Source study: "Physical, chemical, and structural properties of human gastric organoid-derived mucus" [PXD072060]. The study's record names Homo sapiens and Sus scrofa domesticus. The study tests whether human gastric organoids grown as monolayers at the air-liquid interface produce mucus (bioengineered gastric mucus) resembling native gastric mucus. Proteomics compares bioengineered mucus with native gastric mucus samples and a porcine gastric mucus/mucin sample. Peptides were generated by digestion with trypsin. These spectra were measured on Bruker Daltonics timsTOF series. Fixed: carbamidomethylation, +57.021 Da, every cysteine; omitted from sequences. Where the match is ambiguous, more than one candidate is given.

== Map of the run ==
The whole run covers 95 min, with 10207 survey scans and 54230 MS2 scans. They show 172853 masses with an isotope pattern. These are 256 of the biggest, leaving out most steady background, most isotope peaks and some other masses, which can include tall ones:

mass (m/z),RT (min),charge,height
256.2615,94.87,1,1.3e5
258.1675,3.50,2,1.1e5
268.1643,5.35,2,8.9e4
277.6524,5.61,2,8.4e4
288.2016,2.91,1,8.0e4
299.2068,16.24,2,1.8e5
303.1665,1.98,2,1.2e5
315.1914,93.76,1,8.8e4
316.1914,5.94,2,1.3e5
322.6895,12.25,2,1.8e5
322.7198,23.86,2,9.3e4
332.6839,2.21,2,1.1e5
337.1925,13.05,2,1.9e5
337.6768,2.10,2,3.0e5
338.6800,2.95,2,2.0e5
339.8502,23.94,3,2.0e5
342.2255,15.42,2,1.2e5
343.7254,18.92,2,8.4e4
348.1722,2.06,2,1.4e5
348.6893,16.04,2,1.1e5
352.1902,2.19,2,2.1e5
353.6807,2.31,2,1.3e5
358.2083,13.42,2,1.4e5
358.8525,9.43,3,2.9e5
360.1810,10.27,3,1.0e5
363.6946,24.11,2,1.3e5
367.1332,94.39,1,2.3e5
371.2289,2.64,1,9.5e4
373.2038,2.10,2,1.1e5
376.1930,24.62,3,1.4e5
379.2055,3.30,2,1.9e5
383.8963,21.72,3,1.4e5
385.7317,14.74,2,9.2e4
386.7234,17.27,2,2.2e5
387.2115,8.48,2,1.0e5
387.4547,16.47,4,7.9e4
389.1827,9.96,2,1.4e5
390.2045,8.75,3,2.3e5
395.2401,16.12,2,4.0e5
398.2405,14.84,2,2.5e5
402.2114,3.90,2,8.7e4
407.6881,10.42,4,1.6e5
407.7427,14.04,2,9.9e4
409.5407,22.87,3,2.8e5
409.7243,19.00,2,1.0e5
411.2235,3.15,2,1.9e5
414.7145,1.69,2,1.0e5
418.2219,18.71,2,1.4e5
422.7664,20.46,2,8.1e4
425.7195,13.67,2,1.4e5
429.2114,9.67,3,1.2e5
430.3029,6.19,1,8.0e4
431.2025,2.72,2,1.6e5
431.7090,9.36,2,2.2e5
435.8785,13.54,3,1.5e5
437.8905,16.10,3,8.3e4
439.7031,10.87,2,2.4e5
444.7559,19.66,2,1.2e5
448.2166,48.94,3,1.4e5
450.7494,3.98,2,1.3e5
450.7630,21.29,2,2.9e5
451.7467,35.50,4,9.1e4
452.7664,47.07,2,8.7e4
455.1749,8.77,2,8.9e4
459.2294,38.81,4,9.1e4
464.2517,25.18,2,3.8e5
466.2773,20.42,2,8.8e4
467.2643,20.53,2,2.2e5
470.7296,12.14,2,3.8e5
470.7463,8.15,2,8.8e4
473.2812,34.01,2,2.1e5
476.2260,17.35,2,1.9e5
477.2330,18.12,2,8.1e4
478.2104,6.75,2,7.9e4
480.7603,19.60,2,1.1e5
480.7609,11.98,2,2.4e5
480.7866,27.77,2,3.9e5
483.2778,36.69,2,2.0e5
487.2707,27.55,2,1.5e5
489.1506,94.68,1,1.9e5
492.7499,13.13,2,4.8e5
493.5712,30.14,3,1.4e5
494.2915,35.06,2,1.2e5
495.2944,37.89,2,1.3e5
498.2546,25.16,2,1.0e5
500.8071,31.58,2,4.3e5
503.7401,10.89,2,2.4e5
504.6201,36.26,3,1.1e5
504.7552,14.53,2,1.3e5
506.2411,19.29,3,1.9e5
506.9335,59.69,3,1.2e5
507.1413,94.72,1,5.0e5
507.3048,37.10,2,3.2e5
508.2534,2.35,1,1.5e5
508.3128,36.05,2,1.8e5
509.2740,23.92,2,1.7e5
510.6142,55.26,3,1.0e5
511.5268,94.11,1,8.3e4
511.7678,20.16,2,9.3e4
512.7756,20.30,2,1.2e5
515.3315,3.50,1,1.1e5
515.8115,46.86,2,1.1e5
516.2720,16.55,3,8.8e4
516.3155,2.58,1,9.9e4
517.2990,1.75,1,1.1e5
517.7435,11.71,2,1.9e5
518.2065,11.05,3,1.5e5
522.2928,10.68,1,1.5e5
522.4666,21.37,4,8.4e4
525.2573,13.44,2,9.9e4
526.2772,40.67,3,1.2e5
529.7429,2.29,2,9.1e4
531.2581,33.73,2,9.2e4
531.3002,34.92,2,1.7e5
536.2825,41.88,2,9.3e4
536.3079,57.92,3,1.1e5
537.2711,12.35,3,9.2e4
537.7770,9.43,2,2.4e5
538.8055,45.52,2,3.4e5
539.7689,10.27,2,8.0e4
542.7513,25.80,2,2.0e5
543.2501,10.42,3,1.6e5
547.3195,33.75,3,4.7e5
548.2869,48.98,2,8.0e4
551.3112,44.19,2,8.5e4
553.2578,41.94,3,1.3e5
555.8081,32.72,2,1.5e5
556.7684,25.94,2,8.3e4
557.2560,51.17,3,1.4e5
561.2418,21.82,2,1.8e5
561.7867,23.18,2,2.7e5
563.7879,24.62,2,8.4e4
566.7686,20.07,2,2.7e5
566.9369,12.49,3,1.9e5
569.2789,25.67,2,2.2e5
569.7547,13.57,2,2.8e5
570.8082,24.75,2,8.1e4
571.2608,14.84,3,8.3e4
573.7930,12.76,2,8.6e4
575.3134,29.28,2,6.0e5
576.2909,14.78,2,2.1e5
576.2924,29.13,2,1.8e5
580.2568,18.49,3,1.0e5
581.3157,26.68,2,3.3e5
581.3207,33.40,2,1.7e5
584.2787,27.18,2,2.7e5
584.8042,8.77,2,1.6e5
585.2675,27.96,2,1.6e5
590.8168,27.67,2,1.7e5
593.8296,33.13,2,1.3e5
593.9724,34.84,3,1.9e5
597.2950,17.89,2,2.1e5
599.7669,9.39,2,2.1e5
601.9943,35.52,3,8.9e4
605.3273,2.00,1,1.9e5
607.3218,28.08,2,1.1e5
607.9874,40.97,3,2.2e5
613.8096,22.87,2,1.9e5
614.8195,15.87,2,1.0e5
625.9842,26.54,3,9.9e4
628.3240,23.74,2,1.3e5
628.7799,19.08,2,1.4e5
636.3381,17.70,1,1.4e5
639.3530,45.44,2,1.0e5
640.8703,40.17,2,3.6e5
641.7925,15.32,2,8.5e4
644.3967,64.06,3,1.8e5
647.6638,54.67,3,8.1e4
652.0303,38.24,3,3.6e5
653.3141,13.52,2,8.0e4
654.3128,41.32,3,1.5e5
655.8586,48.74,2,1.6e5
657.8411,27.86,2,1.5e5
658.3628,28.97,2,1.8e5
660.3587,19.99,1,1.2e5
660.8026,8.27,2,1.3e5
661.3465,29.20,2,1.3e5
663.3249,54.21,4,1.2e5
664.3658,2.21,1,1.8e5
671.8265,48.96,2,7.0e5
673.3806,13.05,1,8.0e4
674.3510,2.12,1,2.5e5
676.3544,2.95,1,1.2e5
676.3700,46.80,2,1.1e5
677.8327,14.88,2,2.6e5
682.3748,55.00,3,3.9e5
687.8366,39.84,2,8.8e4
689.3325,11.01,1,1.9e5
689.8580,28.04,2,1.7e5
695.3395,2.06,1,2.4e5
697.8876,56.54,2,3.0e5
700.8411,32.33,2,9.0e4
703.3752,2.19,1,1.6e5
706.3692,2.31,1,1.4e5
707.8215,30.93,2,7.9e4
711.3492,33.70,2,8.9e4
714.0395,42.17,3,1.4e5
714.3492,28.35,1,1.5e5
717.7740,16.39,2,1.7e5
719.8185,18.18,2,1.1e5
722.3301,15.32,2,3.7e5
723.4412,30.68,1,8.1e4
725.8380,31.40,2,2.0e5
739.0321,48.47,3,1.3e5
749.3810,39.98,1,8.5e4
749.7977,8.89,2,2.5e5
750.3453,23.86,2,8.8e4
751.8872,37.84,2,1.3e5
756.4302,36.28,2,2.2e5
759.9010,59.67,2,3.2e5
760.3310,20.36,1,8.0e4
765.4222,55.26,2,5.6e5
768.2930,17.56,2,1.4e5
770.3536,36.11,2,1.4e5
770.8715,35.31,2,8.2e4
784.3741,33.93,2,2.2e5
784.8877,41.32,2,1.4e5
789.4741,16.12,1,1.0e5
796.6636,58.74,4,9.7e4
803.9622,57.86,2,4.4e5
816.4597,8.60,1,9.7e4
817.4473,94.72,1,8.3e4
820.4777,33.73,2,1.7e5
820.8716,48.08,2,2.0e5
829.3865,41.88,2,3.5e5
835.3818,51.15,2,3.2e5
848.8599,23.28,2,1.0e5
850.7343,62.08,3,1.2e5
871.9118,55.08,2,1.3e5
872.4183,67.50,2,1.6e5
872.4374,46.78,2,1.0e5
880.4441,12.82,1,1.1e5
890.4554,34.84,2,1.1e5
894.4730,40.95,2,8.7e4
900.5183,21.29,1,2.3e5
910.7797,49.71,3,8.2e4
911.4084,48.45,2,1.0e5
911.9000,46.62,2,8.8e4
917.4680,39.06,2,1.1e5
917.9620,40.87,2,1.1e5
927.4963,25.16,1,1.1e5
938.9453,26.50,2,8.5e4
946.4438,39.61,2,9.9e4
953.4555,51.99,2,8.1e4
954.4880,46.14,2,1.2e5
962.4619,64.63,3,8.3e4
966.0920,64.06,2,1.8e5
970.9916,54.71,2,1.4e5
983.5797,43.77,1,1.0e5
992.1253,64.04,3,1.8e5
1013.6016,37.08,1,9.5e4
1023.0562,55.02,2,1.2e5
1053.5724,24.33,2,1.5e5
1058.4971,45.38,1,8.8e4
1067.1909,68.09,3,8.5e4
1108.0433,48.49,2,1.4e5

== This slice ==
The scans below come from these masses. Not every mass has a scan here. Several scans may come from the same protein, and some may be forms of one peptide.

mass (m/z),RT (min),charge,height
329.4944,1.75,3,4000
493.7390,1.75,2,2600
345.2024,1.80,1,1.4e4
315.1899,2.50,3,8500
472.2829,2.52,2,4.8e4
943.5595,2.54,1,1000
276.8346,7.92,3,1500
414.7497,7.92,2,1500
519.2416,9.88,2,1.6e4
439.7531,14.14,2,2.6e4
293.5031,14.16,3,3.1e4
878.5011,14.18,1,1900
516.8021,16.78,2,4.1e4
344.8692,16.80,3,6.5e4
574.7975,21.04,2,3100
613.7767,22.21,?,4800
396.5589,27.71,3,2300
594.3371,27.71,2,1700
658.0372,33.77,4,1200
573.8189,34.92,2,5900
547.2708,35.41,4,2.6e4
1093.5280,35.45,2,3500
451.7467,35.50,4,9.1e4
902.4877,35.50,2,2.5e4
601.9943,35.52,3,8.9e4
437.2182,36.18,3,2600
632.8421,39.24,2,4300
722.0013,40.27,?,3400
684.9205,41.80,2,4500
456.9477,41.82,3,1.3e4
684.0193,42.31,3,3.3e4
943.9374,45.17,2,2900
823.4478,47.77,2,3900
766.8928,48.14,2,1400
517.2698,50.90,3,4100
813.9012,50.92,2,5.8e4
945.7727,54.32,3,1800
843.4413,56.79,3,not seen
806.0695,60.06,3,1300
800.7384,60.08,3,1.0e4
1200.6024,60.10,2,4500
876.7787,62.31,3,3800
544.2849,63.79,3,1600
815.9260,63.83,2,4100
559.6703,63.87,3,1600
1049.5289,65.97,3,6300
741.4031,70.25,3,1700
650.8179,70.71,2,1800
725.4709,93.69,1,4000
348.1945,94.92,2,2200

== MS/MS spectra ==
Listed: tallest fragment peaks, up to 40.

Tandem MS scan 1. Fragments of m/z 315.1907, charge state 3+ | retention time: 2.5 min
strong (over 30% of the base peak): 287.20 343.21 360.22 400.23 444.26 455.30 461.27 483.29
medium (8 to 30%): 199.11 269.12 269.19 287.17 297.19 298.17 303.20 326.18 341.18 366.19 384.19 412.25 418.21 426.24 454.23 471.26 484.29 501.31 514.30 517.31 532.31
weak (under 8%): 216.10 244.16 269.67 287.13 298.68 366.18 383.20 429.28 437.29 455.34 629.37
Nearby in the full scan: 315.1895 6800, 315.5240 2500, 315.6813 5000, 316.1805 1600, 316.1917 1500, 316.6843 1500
Fragment ions:
ion	m/z
y3	303.20
y4	360.22
y5	461.27
y6	532.31
y7	629.37
b2	244.16
b4	412.25
b5	483.29
y6-H2O	514.30
b3-H2O	297.19
b3-NH3	298.17
a3	287.20
a5	455.30
internal ATGG	287.13
internal PATGG	384.19
Best candidate: K(me2)SAPATGGVK [fairly confident, 85%]; alternatively anything else [doubtful, 15%]

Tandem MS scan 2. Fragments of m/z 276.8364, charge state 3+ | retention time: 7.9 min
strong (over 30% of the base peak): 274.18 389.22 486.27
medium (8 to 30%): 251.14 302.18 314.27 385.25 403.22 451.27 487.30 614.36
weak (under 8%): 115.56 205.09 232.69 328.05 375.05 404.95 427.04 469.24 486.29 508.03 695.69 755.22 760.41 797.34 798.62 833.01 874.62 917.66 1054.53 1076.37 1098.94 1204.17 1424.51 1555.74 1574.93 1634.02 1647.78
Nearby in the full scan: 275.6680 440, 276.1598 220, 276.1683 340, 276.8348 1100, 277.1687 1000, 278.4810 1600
Fragment ions:
ion	m/z
y2	274.18
y3	389.22
y4	486.27
y5	614.36
y4-NH3	469.24
Best candidate: TIKPDVR [fairly confident, 95%]

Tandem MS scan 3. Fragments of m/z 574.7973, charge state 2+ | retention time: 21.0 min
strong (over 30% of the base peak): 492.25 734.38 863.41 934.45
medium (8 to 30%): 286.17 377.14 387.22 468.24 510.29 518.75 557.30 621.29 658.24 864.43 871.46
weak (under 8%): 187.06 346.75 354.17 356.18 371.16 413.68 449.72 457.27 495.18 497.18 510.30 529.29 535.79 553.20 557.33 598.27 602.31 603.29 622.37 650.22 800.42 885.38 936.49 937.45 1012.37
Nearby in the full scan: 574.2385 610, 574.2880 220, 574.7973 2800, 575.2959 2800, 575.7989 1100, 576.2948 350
Fragment ions:
ion	m/z
y4	492.25
y5	621.29
y6	734.38
y7	863.41
y8	934.45
b3	286.17
y5-CH4SO	557.30
b5-H2O	510.29
Best candidate: TIAELEPM(ox)TK [confident, 99%]

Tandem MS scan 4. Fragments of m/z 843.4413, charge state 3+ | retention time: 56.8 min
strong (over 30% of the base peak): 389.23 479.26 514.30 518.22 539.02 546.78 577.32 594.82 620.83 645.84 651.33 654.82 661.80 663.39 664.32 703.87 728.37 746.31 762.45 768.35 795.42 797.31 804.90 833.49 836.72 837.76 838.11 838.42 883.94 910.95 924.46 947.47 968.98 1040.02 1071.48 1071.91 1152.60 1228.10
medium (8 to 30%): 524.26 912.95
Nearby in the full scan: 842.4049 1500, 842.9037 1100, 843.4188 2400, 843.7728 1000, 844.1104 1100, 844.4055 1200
Fragment ions:
ion	m/z
y4	479.26
y6	663.39
y7	762.45
y8	833.49
y13^2+	645.84
b4	518.22
b6	728.37
b16^2+	883.94
b18^2+	968.98
b11-NH3^2+	654.82
b17-H2O^2+	924.46
precursor-NH3^3+	837.76
Best candidate: KEMEPISIYFSQGGQAVAIGQFK [fairly confident, 90%]

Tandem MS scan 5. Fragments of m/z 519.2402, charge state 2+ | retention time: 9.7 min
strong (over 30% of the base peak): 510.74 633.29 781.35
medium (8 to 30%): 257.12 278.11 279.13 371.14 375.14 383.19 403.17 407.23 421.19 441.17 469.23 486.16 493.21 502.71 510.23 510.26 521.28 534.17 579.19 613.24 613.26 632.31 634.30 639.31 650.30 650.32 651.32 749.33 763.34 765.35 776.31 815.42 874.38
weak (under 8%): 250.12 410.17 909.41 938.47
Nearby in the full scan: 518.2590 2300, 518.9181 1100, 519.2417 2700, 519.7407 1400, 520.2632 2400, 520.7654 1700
Fragment ions:
ion	m/z
y3	407.23
y4	521.28
y5	650.32
y6	781.35
y7	909.41
b2	257.12
y5-H2O	632.31
y5-NH3	633.29
y6-H2O	763.34
b3-NH3	371.14
b5-H2O	613.24
b6-H2O	776.31
precursor-H2O^2+	510.23
precursor-NH3^2+	510.74
internal MEN	375.14
Best candidate: QQMENYPK [confident, 99%]

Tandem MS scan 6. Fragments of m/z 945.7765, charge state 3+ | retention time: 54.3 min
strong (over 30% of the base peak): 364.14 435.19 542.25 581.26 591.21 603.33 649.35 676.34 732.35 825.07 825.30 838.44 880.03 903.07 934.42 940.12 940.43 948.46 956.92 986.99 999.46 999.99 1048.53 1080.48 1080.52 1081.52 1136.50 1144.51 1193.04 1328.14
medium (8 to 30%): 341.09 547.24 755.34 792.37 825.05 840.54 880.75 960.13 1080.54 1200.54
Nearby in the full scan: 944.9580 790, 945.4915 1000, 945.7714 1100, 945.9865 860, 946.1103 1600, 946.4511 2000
Fragment ions: none
Best candidate: unidentified

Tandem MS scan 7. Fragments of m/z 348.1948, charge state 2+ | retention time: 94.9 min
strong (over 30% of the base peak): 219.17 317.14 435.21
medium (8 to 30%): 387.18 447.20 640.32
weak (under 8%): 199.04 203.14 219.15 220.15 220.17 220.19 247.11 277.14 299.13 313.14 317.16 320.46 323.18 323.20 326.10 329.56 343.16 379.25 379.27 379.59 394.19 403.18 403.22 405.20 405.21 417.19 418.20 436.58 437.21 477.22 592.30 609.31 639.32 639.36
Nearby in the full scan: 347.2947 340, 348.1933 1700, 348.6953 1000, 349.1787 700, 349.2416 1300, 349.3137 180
Fragment ions:
ion	m/z
y4	317.14
b3	379.25
y4-H2O	299.13
Best candidate: KIHPGGS [tentative, 50%]; alternatively anything else [tentative, 50%]

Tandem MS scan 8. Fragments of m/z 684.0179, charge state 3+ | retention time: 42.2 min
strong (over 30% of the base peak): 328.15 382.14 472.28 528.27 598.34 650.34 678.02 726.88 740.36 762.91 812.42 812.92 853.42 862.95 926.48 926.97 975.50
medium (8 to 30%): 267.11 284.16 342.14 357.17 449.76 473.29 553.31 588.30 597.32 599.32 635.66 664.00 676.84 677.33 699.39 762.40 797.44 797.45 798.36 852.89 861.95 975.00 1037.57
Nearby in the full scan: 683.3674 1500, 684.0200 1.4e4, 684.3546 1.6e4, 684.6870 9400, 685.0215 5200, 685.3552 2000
Fragment ions: none
Best candidate: no peptide assigned

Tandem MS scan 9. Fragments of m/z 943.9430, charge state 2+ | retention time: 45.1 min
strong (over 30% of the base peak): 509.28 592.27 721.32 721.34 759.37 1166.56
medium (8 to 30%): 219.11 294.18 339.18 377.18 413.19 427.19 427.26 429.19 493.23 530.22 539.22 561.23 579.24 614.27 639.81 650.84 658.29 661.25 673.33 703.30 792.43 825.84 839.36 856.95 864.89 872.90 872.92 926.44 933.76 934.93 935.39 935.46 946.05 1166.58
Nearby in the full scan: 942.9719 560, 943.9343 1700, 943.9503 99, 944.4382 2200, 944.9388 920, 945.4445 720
Fragment ions:
ion	m/z
y3	377.18
y5	592.27
y6	721.32
b11	1166.56
y6-H2O	703.30
precursor-H2O^2+	934.93
Best candidate: SPTSDDISLLHESQSDR [tentative, 60%]; alternatively anything else [tentative, 40%]

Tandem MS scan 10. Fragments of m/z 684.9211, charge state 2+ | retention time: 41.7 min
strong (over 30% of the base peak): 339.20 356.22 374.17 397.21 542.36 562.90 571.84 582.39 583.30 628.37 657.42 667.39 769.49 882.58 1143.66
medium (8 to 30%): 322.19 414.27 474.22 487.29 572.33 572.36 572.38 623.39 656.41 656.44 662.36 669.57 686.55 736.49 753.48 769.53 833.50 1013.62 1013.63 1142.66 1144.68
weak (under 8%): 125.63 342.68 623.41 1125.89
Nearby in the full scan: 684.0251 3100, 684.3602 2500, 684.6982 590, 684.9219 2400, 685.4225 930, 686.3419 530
Fragment ions:
ion	m/z
y4	414.27
y5	542.36
y6	656.41
y7	769.49
y8	882.58
y9	1013.62
y10	1142.66
y10^2+	571.84
y11^2+	628.37
b3	356.22
internal LEM	374.17
Best candidate: LLEMILNKPGLK [confident, 99%]

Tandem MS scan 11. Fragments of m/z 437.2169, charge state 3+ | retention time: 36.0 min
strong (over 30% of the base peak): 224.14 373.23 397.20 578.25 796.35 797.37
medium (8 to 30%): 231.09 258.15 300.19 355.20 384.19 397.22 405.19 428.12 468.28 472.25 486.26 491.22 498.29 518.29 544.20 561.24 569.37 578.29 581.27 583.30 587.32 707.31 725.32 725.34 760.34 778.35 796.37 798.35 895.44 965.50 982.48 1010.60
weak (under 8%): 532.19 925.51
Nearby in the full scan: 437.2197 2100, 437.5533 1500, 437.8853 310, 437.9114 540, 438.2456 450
Fragment ions:
ion	m/z
y4	491.22
y5	578.25
y6	725.32
y7	796.35
y8	895.44
y9	982.48
y5-NH3	561.24
y6-H2O	707.31
y7-H2O	778.35
b4-H2O	397.20
a3	300.19
Best candidate: DVLSVAFSSDNR [confident, 99%]

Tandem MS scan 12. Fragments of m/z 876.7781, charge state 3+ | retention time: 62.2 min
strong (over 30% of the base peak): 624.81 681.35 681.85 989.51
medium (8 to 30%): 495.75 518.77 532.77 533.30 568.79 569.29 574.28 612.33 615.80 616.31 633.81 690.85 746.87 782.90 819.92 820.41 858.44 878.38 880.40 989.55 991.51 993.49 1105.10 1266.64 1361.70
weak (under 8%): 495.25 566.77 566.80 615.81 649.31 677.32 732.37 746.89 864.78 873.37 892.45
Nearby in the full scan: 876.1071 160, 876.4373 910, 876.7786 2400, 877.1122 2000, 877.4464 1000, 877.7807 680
Fragment ions:
ion	m/z
y5	533.30
y8	892.45
y9	989.51
y9^2+	495.25
y10^2+	568.79
y12	1361.70
y12^2+	681.35
b8	880.40
b9	993.49
b10^2+	532.77
b12	1266.64
b12^2+	633.81
b15^2+	819.92
b11-H2O^2+	574.28
b12-H2O^2+	624.81
y10^2+ 13C	569.29
y12^2+ 13C	681.85
Best candidate: GHNGWVTQIATTPQFPDMILSASR selected as M+1 [fairly confident, 90%]

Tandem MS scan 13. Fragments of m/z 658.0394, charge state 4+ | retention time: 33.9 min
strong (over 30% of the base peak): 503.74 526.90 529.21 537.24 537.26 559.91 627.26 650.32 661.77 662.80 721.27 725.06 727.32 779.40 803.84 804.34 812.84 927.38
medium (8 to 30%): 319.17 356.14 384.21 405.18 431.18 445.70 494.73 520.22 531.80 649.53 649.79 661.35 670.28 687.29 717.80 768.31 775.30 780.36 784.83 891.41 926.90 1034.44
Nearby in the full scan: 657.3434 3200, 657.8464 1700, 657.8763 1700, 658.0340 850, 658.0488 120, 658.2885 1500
Fragment ions:
ion	m/z
y4	537.24
y5	650.32
b12^2+	670.28
b15^2+	812.84
y7-H2O^2+	445.70
b12-NH3^2+	661.77
b13-H2O^2+	717.80
b15-H2O^2+	803.84
b15-H2O^2+ 13C	804.34
Best candidate: DKATFGCHDGYSLDGPEEIECTK [tentative, 60%]; alternatively anything else [tentative, 40%]

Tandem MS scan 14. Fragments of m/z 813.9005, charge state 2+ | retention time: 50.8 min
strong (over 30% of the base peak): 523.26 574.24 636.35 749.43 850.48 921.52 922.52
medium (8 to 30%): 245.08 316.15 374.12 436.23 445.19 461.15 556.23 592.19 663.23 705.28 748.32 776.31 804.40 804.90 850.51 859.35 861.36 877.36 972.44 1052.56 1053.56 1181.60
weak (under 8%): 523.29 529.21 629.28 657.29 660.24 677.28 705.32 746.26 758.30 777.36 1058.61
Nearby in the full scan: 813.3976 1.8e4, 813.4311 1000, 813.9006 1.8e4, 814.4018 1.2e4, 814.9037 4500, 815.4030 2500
Fragment ions:
ion	m/z
y3	436.23
y4	523.26
y5	636.35
y6	749.43
y7	850.48
y8	921.52
y9	1052.56
y10	1181.60
b3	316.15
b4	445.19
b5	574.24
b6	705.28
b7	776.31
b8	877.36
b5-H2O	556.23
b7-H2O	758.30
b8-H2O	859.35
b9-H2O	972.44
a6	677.28
a7	748.32
precursor-H2O^2+	804.40
internal DE	245.08
internal DEE	374.12
internal SDEE	461.15
precursor-H2O^2+ 13C	804.90
y8 13C	922.52
y9 13C	1053.56
Best candidate: LSDEEMATILSFNR selected as M+1 [fairly confident, 90%]

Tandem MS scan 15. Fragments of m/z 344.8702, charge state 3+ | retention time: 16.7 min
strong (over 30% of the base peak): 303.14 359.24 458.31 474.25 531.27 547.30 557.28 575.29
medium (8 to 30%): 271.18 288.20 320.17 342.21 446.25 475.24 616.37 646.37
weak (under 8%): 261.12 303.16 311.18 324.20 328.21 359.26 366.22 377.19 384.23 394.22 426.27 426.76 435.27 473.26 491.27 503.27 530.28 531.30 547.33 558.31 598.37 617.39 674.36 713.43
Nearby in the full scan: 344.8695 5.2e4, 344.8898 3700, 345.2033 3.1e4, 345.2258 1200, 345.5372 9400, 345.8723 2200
Fragment ions:
ion	m/z
y2	288.20
y3	359.24
y4	458.31
y6	616.37
y7	713.43
y8^2+	435.27
b2	320.17
b4	474.25
b5	575.29
b6	674.36
y2-NH3	271.18
y3-NH3	342.21
y6-H2O	598.37
y8-H2O^2+	426.27
y8-NH3^2+	426.76
b2-NH3	303.14
b5-H2O	557.28
a4	446.25
a5	547.30
a6	646.37
internal RPG	311.18
Best candidate: YRPGTVALR [confident, 99%]

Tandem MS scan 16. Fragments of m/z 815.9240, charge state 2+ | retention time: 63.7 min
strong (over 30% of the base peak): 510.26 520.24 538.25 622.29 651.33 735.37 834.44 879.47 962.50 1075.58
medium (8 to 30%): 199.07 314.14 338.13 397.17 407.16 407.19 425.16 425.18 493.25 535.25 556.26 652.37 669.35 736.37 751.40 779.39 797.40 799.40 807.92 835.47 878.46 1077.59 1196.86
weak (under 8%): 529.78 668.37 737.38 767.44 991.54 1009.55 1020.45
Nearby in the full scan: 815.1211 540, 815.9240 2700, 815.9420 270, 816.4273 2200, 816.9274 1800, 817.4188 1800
Fragment ions:
ion	m/z
y3	407.19
y4	535.25
y5	622.29
y6	735.37
y7	834.44
y8	962.50
y9	1075.58
y13^2+	751.40
b5	556.26
b6	669.35
b7	797.40
b9	1009.55
y9-NH3^2+	529.78
b3-H2O	338.13
b4-H2O	425.16
b5-H2O	538.25
b6-H2O	651.33
b7-H2O	779.39
b8-H2O	878.46
b9-H2O	991.54
internal PES	314.14
internal PESILQ	668.37
Best candidate: EPESILQVLSQMEK [confident, 99%]

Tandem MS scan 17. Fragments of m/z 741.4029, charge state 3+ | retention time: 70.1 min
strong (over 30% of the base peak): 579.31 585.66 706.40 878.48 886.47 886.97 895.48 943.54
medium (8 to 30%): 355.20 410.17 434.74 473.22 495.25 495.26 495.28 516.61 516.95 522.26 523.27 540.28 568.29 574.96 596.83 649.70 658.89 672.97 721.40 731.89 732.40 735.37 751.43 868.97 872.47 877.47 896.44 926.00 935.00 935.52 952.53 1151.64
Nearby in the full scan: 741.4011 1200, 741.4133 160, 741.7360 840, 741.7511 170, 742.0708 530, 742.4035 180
Fragment ions:
ion	m/z
b5	540.28
b18^2+	895.48
b4-NH3	410.17
b5-H2O	522.26
b18-H2O^2+	886.47
b18-NH3^2+	886.97
internal PGTV	355.20
Best candidate: QPSNLPGTVAVHILSSTSLMAV [tentative, 60%]; alternatively anything else [tentative, 40%]

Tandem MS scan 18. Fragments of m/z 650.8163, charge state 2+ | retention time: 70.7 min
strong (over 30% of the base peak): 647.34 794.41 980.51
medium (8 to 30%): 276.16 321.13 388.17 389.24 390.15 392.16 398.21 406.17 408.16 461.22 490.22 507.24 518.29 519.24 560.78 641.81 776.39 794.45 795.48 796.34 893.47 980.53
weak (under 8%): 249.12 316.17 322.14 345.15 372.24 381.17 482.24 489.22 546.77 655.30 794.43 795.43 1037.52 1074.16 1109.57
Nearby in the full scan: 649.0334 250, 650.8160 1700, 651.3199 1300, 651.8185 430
Fragment ions:
ion	m/z
y2	276.16
y3	389.24
y4	518.29
y5	647.34
y6	794.41
y7	893.47
y8	980.51
b2	321.13
b3	408.16
b4	507.24
y6-H2O	776.39
y8-NH3^2+	482.24
y9-H2O	1109.57
b3-H2O	390.15
b4-H2O	489.22
precursor-H2O^2+	641.81
internal FEEI	519.24
Best candidate: (ac)-MFSVFEEITR [confident, 99%]

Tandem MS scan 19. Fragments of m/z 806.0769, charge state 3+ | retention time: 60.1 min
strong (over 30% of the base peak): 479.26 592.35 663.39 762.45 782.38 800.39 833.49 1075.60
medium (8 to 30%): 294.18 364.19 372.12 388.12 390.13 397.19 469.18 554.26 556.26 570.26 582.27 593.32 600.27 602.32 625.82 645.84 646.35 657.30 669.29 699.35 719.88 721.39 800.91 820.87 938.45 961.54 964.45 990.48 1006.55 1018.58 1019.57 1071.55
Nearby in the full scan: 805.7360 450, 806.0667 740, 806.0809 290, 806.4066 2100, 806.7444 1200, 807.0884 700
Against scan 4, this peptide measures about 112.09 Da lighter. Recurring here: scan 4's y4, y6, y7, y8 and y13^2+.
Fragment ions:
ion	m/z
y2	294.18
y4	479.26
y5	592.35
y6	663.39
y7	762.45
y8	833.49
y9	961.54
y10	1018.58
y11	1075.60
y12^2+	602.32
y13^2+	645.84
y15^2+	800.91
y6-NH3	646.35
b3-H2O	388.12
precursor-NH3^3+	800.39
internal SIY	364.19
internal PISIYF	721.39
Best candidate: EM(ox)EPISIYFSQGGQAVAIGQFK [leaning, 75%]; alternatively EMEP(ox)ISIYFSQGGQAVAIGQFK [doubtful, 15%]

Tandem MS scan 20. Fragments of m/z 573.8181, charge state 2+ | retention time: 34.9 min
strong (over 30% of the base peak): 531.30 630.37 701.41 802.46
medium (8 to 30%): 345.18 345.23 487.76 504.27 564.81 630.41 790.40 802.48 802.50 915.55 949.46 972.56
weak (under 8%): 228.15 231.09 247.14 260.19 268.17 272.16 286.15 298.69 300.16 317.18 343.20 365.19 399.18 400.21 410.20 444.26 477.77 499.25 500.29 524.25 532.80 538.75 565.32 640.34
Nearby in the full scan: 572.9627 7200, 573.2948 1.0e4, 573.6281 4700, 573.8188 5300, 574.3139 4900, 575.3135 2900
Fragment ions:
ion	m/z
y3	345.23
y4	531.30
y5	630.37
y6	701.41
y7	802.46
y8	915.55
y9	972.56
b4	345.18
b6-H2O	499.25
precursor-H2O^2+	564.81
internal GLT	272.16
internal VW	286.15
internal GLTA	343.20
Best candidate: SSGLTAVWVAR [confident, 99%]

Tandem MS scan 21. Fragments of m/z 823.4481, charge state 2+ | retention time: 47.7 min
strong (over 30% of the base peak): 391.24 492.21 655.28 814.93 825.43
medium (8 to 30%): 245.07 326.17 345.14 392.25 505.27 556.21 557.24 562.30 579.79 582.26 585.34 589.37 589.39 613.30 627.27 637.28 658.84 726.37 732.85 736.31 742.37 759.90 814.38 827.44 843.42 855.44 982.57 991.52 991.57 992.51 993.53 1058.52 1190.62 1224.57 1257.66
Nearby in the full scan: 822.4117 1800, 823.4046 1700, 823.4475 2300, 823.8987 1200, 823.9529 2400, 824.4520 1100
Fragment ions:
ion	m/z
y3	391.24
y5	589.37
b7	742.37
b8	855.44
precursor-NH3^2+	814.93
Best candidate: KAQDEGLLSDVVPFK [fairly confident, 90%]

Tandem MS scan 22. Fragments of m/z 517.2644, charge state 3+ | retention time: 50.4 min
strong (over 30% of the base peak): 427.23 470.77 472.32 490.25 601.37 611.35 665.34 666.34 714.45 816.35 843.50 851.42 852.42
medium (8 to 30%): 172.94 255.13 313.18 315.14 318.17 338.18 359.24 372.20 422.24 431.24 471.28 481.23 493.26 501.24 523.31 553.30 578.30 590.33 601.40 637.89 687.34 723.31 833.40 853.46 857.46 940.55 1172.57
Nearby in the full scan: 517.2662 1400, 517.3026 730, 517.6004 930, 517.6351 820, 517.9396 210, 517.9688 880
Fragment ions:
ion	m/z
y3	431.24
y4	578.30
y5	665.34
y6	851.42
y7^2+	490.25
y6-H2O	833.40
y7-H2O^2+	481.23
b5-H2O	553.30
Best candidate: EQLSIQWSFFHK [fairly confident, 90%]

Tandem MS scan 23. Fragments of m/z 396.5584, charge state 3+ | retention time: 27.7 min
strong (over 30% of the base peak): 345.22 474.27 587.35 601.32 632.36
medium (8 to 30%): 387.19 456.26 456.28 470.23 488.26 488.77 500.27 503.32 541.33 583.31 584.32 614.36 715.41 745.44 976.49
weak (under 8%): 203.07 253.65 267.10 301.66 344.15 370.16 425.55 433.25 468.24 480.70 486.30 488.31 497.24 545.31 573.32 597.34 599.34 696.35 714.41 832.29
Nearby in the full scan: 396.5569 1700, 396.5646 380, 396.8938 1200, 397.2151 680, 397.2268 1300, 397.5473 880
Fragment ions:
ion	m/z
y3	345.22
y4	474.27
y5	587.35
b3	387.19
b4	500.27
b5	601.32
b6	714.41
y4-H2O	456.26
b3-NH3	370.16
b5-H2O	583.31
a5	573.32
Best candidate: KEELTLEGIR [confident, 99%]

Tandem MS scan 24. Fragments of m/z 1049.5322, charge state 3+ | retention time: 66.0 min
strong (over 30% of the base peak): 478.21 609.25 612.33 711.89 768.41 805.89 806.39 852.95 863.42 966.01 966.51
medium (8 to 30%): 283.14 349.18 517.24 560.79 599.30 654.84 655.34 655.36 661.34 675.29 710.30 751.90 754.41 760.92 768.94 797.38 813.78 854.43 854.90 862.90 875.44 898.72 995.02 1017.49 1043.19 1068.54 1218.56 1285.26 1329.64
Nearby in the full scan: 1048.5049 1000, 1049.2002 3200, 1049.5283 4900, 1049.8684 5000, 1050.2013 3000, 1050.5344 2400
Fragment ions:
ion	m/z
y4	478.21
y5	609.25
y6	710.30
y15^2+	805.89
y16^2+	862.90
b11^2+	654.84
b13^2+	768.41
b17^2+	966.01
y15-NH3^2+	797.38
b9-H2O^2+	560.79
precursor-H2O^3+	1043.19
internal NPA	283.14
b11^2+ 13C	655.34
y15^2+ 13C	806.39
b17^2+ 13C	966.51
Best candidate: FQEHLQLQNLGINPANIGFSTLTMESDK selected as M+1 [leaning, 75%]; alternatively anything else [doubtful, 25%]

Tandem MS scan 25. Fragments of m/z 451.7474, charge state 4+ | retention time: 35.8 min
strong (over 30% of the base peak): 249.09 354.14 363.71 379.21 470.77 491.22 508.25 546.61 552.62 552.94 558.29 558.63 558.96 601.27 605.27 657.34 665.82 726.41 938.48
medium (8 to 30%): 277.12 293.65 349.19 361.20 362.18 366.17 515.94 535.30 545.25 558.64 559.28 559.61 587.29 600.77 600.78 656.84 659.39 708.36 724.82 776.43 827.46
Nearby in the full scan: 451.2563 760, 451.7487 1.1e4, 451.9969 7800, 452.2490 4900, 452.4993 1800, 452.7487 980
Fragment ions:
ion	m/z
y6	726.41
y6^2+	363.71
y7	827.46
y8^2+	470.77
y9^2+	535.30
y11^2+	656.84
b3	379.21
b11^2+	665.82
b3-H2O	361.20
b3-NH3	362.18
internal THD	354.14
internal QHLE	508.25
y11^2+ 13C	657.34
Best candidate: LQHLENELTHDIITK [confident, 99%]

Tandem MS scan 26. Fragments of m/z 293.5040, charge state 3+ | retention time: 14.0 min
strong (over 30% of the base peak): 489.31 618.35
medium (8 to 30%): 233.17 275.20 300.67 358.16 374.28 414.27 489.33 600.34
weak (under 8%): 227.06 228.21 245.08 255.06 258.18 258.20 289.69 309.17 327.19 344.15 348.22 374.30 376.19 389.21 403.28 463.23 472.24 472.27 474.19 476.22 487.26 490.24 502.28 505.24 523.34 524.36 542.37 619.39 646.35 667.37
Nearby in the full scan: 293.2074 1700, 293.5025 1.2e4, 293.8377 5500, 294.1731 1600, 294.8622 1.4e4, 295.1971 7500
Fragment ions:
ion	m/z
y2	275.20
y3	374.28
y4	489.31
y5	618.35
b4	505.24
y2-NH3	258.18
y4-NH3	472.27
y5-H2O	600.34
y5-H2O^2+	300.67
a2	233.17
internal ED	245.08
internal LED	358.16
internal EDVK	472.24
Best candidate: FLEDVKK [confident, 98%]

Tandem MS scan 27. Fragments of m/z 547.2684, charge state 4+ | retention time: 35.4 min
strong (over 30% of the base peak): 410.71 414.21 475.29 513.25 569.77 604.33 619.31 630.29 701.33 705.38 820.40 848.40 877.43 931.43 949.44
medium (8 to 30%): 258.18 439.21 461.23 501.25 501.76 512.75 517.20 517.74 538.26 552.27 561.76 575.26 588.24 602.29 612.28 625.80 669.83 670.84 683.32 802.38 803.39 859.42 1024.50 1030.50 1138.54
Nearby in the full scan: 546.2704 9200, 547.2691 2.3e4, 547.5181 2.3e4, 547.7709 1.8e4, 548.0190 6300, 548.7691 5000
Fragment ions:
ion	m/z
y4	475.29
y5	604.33
y6	705.38
y7	820.40
y7^2+	410.71
y8	877.43
y8^2+	439.21
y9	1024.50
y9^2+	512.75
y10	1138.54
y10^2+	569.77
y11^2+	619.31
y12^2+	669.83
b3	414.21
b4	501.25
b5	630.29
b6	701.33
b7	848.40
b8	949.44
y2-NH3	258.18
y7-NH3	803.39
y8-H2O	859.42
b5-H2O	612.28
b6-H2O	683.32
b8-H2O	931.43
b9-H2O	1030.50
y9^2+ 13C	513.25
Best candidate: LYHSEAFTVNFGDTEEAKK [confident, 99%]

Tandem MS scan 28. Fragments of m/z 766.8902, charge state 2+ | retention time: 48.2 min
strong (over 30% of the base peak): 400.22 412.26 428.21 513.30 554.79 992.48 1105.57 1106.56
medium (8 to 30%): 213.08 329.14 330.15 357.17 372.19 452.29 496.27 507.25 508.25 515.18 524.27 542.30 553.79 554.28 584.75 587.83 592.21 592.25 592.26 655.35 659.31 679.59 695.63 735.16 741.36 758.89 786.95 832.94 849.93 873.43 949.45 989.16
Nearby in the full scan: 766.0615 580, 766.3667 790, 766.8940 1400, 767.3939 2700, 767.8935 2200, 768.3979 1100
Fragment ions:
ion	m/z
y8	992.48
y9	1105.57
b4	428.21
b5-NH3	524.27
a4	400.22
Best candidate: LANELPDWFQTAK [tentative, 60%]; alternatively anything else [tentative, 40%]

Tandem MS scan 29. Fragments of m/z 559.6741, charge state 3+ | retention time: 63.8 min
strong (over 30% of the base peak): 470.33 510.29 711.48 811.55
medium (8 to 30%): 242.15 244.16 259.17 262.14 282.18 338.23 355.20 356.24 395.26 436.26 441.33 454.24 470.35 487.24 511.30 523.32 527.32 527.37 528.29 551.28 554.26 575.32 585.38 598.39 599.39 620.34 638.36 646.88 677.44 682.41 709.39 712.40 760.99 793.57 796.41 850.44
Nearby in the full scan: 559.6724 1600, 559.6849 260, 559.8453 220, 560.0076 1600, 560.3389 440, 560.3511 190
Fragment ions:
ion	m/z
y6^2+	356.24
y10^2+	527.32
b4	511.30
Best candidate: LHFIIGN(deam)GILRPGLR [tentative, 45%]; alternatively SAPLIADQAVLQLLPK [doubtful, 20%]; alternatively anything else [doubtful, 35%]

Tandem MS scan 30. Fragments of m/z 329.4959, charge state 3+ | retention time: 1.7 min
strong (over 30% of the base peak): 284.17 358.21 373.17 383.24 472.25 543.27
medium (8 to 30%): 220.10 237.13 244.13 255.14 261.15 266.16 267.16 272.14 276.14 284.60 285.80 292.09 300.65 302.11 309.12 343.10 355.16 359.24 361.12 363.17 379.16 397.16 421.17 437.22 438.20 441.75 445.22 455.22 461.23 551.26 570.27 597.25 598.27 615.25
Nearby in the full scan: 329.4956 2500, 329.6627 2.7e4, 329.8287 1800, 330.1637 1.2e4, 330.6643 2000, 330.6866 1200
Fragment ions:
ion	m/z
y2	284.17
y3	383.24
y4	543.27
y4^2+	272.14
b2	244.13
b3	373.17
y2-H2O	266.16
y6-H2O^2+	363.17
b3-H2O	355.16
internal EAC	361.12
Best candidate: DKEACVHK [confident, 99%]

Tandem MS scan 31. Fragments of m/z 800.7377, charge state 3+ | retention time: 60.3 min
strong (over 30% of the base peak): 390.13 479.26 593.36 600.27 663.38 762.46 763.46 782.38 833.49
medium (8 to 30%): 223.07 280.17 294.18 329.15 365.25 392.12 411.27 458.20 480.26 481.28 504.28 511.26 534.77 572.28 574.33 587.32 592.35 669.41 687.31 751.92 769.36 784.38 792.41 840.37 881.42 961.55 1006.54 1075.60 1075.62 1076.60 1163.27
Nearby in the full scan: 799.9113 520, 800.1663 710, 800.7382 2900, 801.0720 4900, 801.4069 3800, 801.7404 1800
Relative to scan 4, this peptide measures about 128.11 Da lighter. Recurring here: scan 4's y4, y6, y7 and y8. Moved by the same mass: that scan's b6 to 600.27 (b5 here).
Fragment ions:
ion	m/z
y2	294.18
y4	479.26
y5	592.35
y6	663.38
y7	762.46
y8	833.49
y9	961.55
y9^2+	481.28
y11	1075.60
b3	390.13
b5	600.27
b6	687.31
y15-NH3^2+	792.41
b7-H2O	782.38
a5	572.28
internal SIYF	511.26
internal PISIY	574.33
y11 13C	1076.60
Best candidate: EMEPISIYFSQGGQAVAIGQFK [confident, 99%]

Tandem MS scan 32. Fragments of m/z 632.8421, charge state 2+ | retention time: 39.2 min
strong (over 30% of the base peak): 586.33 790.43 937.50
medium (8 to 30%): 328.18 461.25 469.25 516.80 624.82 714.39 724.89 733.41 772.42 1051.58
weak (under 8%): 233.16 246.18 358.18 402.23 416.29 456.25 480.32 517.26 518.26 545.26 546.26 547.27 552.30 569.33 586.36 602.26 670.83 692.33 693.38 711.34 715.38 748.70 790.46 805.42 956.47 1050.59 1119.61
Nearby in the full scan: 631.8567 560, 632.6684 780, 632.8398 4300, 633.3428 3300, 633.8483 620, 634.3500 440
Fragment ions:
ion	m/z
y2	246.18
y4	416.29
y7	733.41
y8	790.43
y9	937.50
y9^2+	469.25
y10	1050.59
b3	328.18
y8-H2O	772.42
y10-H2O^2+	516.80
Best candidate: VDLFGTTDAVVK [confident, 99%]

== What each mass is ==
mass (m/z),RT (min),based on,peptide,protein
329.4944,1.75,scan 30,DKEACVHK,TF
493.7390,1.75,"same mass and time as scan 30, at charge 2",DKEACVHK,TF
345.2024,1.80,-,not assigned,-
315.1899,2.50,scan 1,K(me2)SAPATGGVK,H3C1 (or a close relative)
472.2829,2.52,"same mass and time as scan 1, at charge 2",K(me2)SAPATGGVK,H3C1 (or a close relative)
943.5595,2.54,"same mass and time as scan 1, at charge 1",K(me2)SAPATGGVK,H3C1 (or a close relative)
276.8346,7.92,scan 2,TIKPDVR,FN1
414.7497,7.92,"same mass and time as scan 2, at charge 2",TIKPDVR,FN1
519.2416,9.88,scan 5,QQMENYPK,CD63
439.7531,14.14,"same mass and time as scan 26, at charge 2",FLEDVKK,SERPINA1
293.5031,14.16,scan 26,FLEDVKK,SERPINA1
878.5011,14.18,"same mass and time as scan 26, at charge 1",FLEDVKK,SERPINA1
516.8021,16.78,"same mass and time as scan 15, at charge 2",YRPGTVALR,H3C1 (or a close relative)
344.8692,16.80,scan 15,YRPGTVALR,H3C1 (or a close relative)
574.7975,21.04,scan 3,TIAELEPM(ox)TK,VSIG1
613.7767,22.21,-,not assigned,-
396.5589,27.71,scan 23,KEELTLEGIR,EIF4A1
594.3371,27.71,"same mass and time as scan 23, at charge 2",KEELTLEGIR,EIF4A1
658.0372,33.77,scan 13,DKATFGCHDGYSLDGPEEIECTK (uncertain),"APOH, if the peptide is right"
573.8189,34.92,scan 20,SSGLTAVWVAR,COPA
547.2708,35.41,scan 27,LYHSEAFTVNFGDTEEAKK,SERPINA1
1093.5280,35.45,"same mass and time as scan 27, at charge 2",LYHSEAFTVNFGDTEEAKK,SERPINA1
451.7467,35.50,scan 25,LQHLENELTHDIITK,SERPINA1
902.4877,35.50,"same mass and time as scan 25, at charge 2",LQHLENELTHDIITK,SERPINA1
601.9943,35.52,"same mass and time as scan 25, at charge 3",LQHLENELTHDIITK,SERPINA1
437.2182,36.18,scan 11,DVLSVAFSSDNR,RACK1
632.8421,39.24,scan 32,VDLFGTTDAVVK,COPA
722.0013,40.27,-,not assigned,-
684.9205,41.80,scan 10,LLEMILNKPGLK,AKR1C2
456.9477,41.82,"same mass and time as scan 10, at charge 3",LLEMILNKPGLK,AKR1C2
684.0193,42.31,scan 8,not assigned,-
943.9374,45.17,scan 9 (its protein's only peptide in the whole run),SPTSDDISLLHESQSDR (uncertain),"RNF11, if the peptide is right (rests on one peptide)"
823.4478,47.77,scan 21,KAQDEGLLSDVVPFK,HADHB
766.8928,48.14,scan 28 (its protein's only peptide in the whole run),LANELPDWFQTAK (uncertain),"TJP2, if the peptide is right (rests on one peptide)"
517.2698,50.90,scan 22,EQLSIQWSFFHK,VSIG1
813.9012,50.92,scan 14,LSDEEMATILSFNR selected as M+1,AKR1B10 (or a close relative)
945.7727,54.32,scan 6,not assigned,-
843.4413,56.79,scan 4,KEMEPISIYFSQGGQAVAIGQFK,VSIG1
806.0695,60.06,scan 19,EM(ox)EPISIYFSQGGQAVAIGQFK (site uncertain),VSIG1
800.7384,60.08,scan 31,EMEPISIYFSQGGQAVAIGQFK,VSIG1
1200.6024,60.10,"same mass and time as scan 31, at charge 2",EMEPISIYFSQGGQAVAIGQFK,VSIG1
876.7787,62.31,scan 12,GHNGWVTQIATTPQFPDMILSASR selected as M+1,RACK1
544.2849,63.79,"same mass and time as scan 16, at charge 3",EPESILQVLSQMEK,GOT1
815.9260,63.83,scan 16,EPESILQVLSQMEK,GOT1
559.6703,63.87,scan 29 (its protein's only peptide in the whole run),LHFIIGN(deam)GILRPGLR (only a guess),"Unconventional myosin-VIIa (A0A8D1MDH3), if the peptide is right (rests on one peptide)"
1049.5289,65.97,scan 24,FQEHLQLQNLGINPANIGFSTLTMESDK selected as M+1 (uncertain),"CLTC, if the peptide is right"
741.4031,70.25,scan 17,QPSNLPGTVAVHILSSTSLMAV (uncertain),"CAPN5, if the peptide is right"
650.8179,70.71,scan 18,(ac)-MFSVFEEITR,GSDMB
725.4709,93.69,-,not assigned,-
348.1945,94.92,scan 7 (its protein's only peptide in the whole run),KIHPGGS (uncertain),"CFA20 domain-containing protein (A0A8D0ZJ87), if the peptide is right (rests on one peptide)"

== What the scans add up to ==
- Scans 1 and 15: 2 peptides of Histone H3.1 (H3C1, P68431). These scans cover residues 28-37 and 42-50 of its 136 residues. Each could also come from a close relative.
- Scans 3, 4, 19, 22 and 31: 4 peptides of V-set and immunoglobulin domain-containing protein 1 (VSIG1, Q86XK7). These scans cover residues 53-87 and 272-281 of its 387 residues.
- Scans 11 and 12: 2 peptides of Small ribosomal subunit protein RACK1 (RACK1, P63244). These scans cover residues 13-36 and 107-118 of its 317 residues.
- Scans 20 and 32: 2 peptides of Coatomer subunit alpha (COPA, P53621). These scans cover residues 187-198 and 413-423 of its 1224 residues.
- Scans 25, 26 and 27: 3 peptides of Alpha-1-antitrypsin (SERPINA1, P01009). These scans cover residues 154-179 and 284-298 of its 418 residues.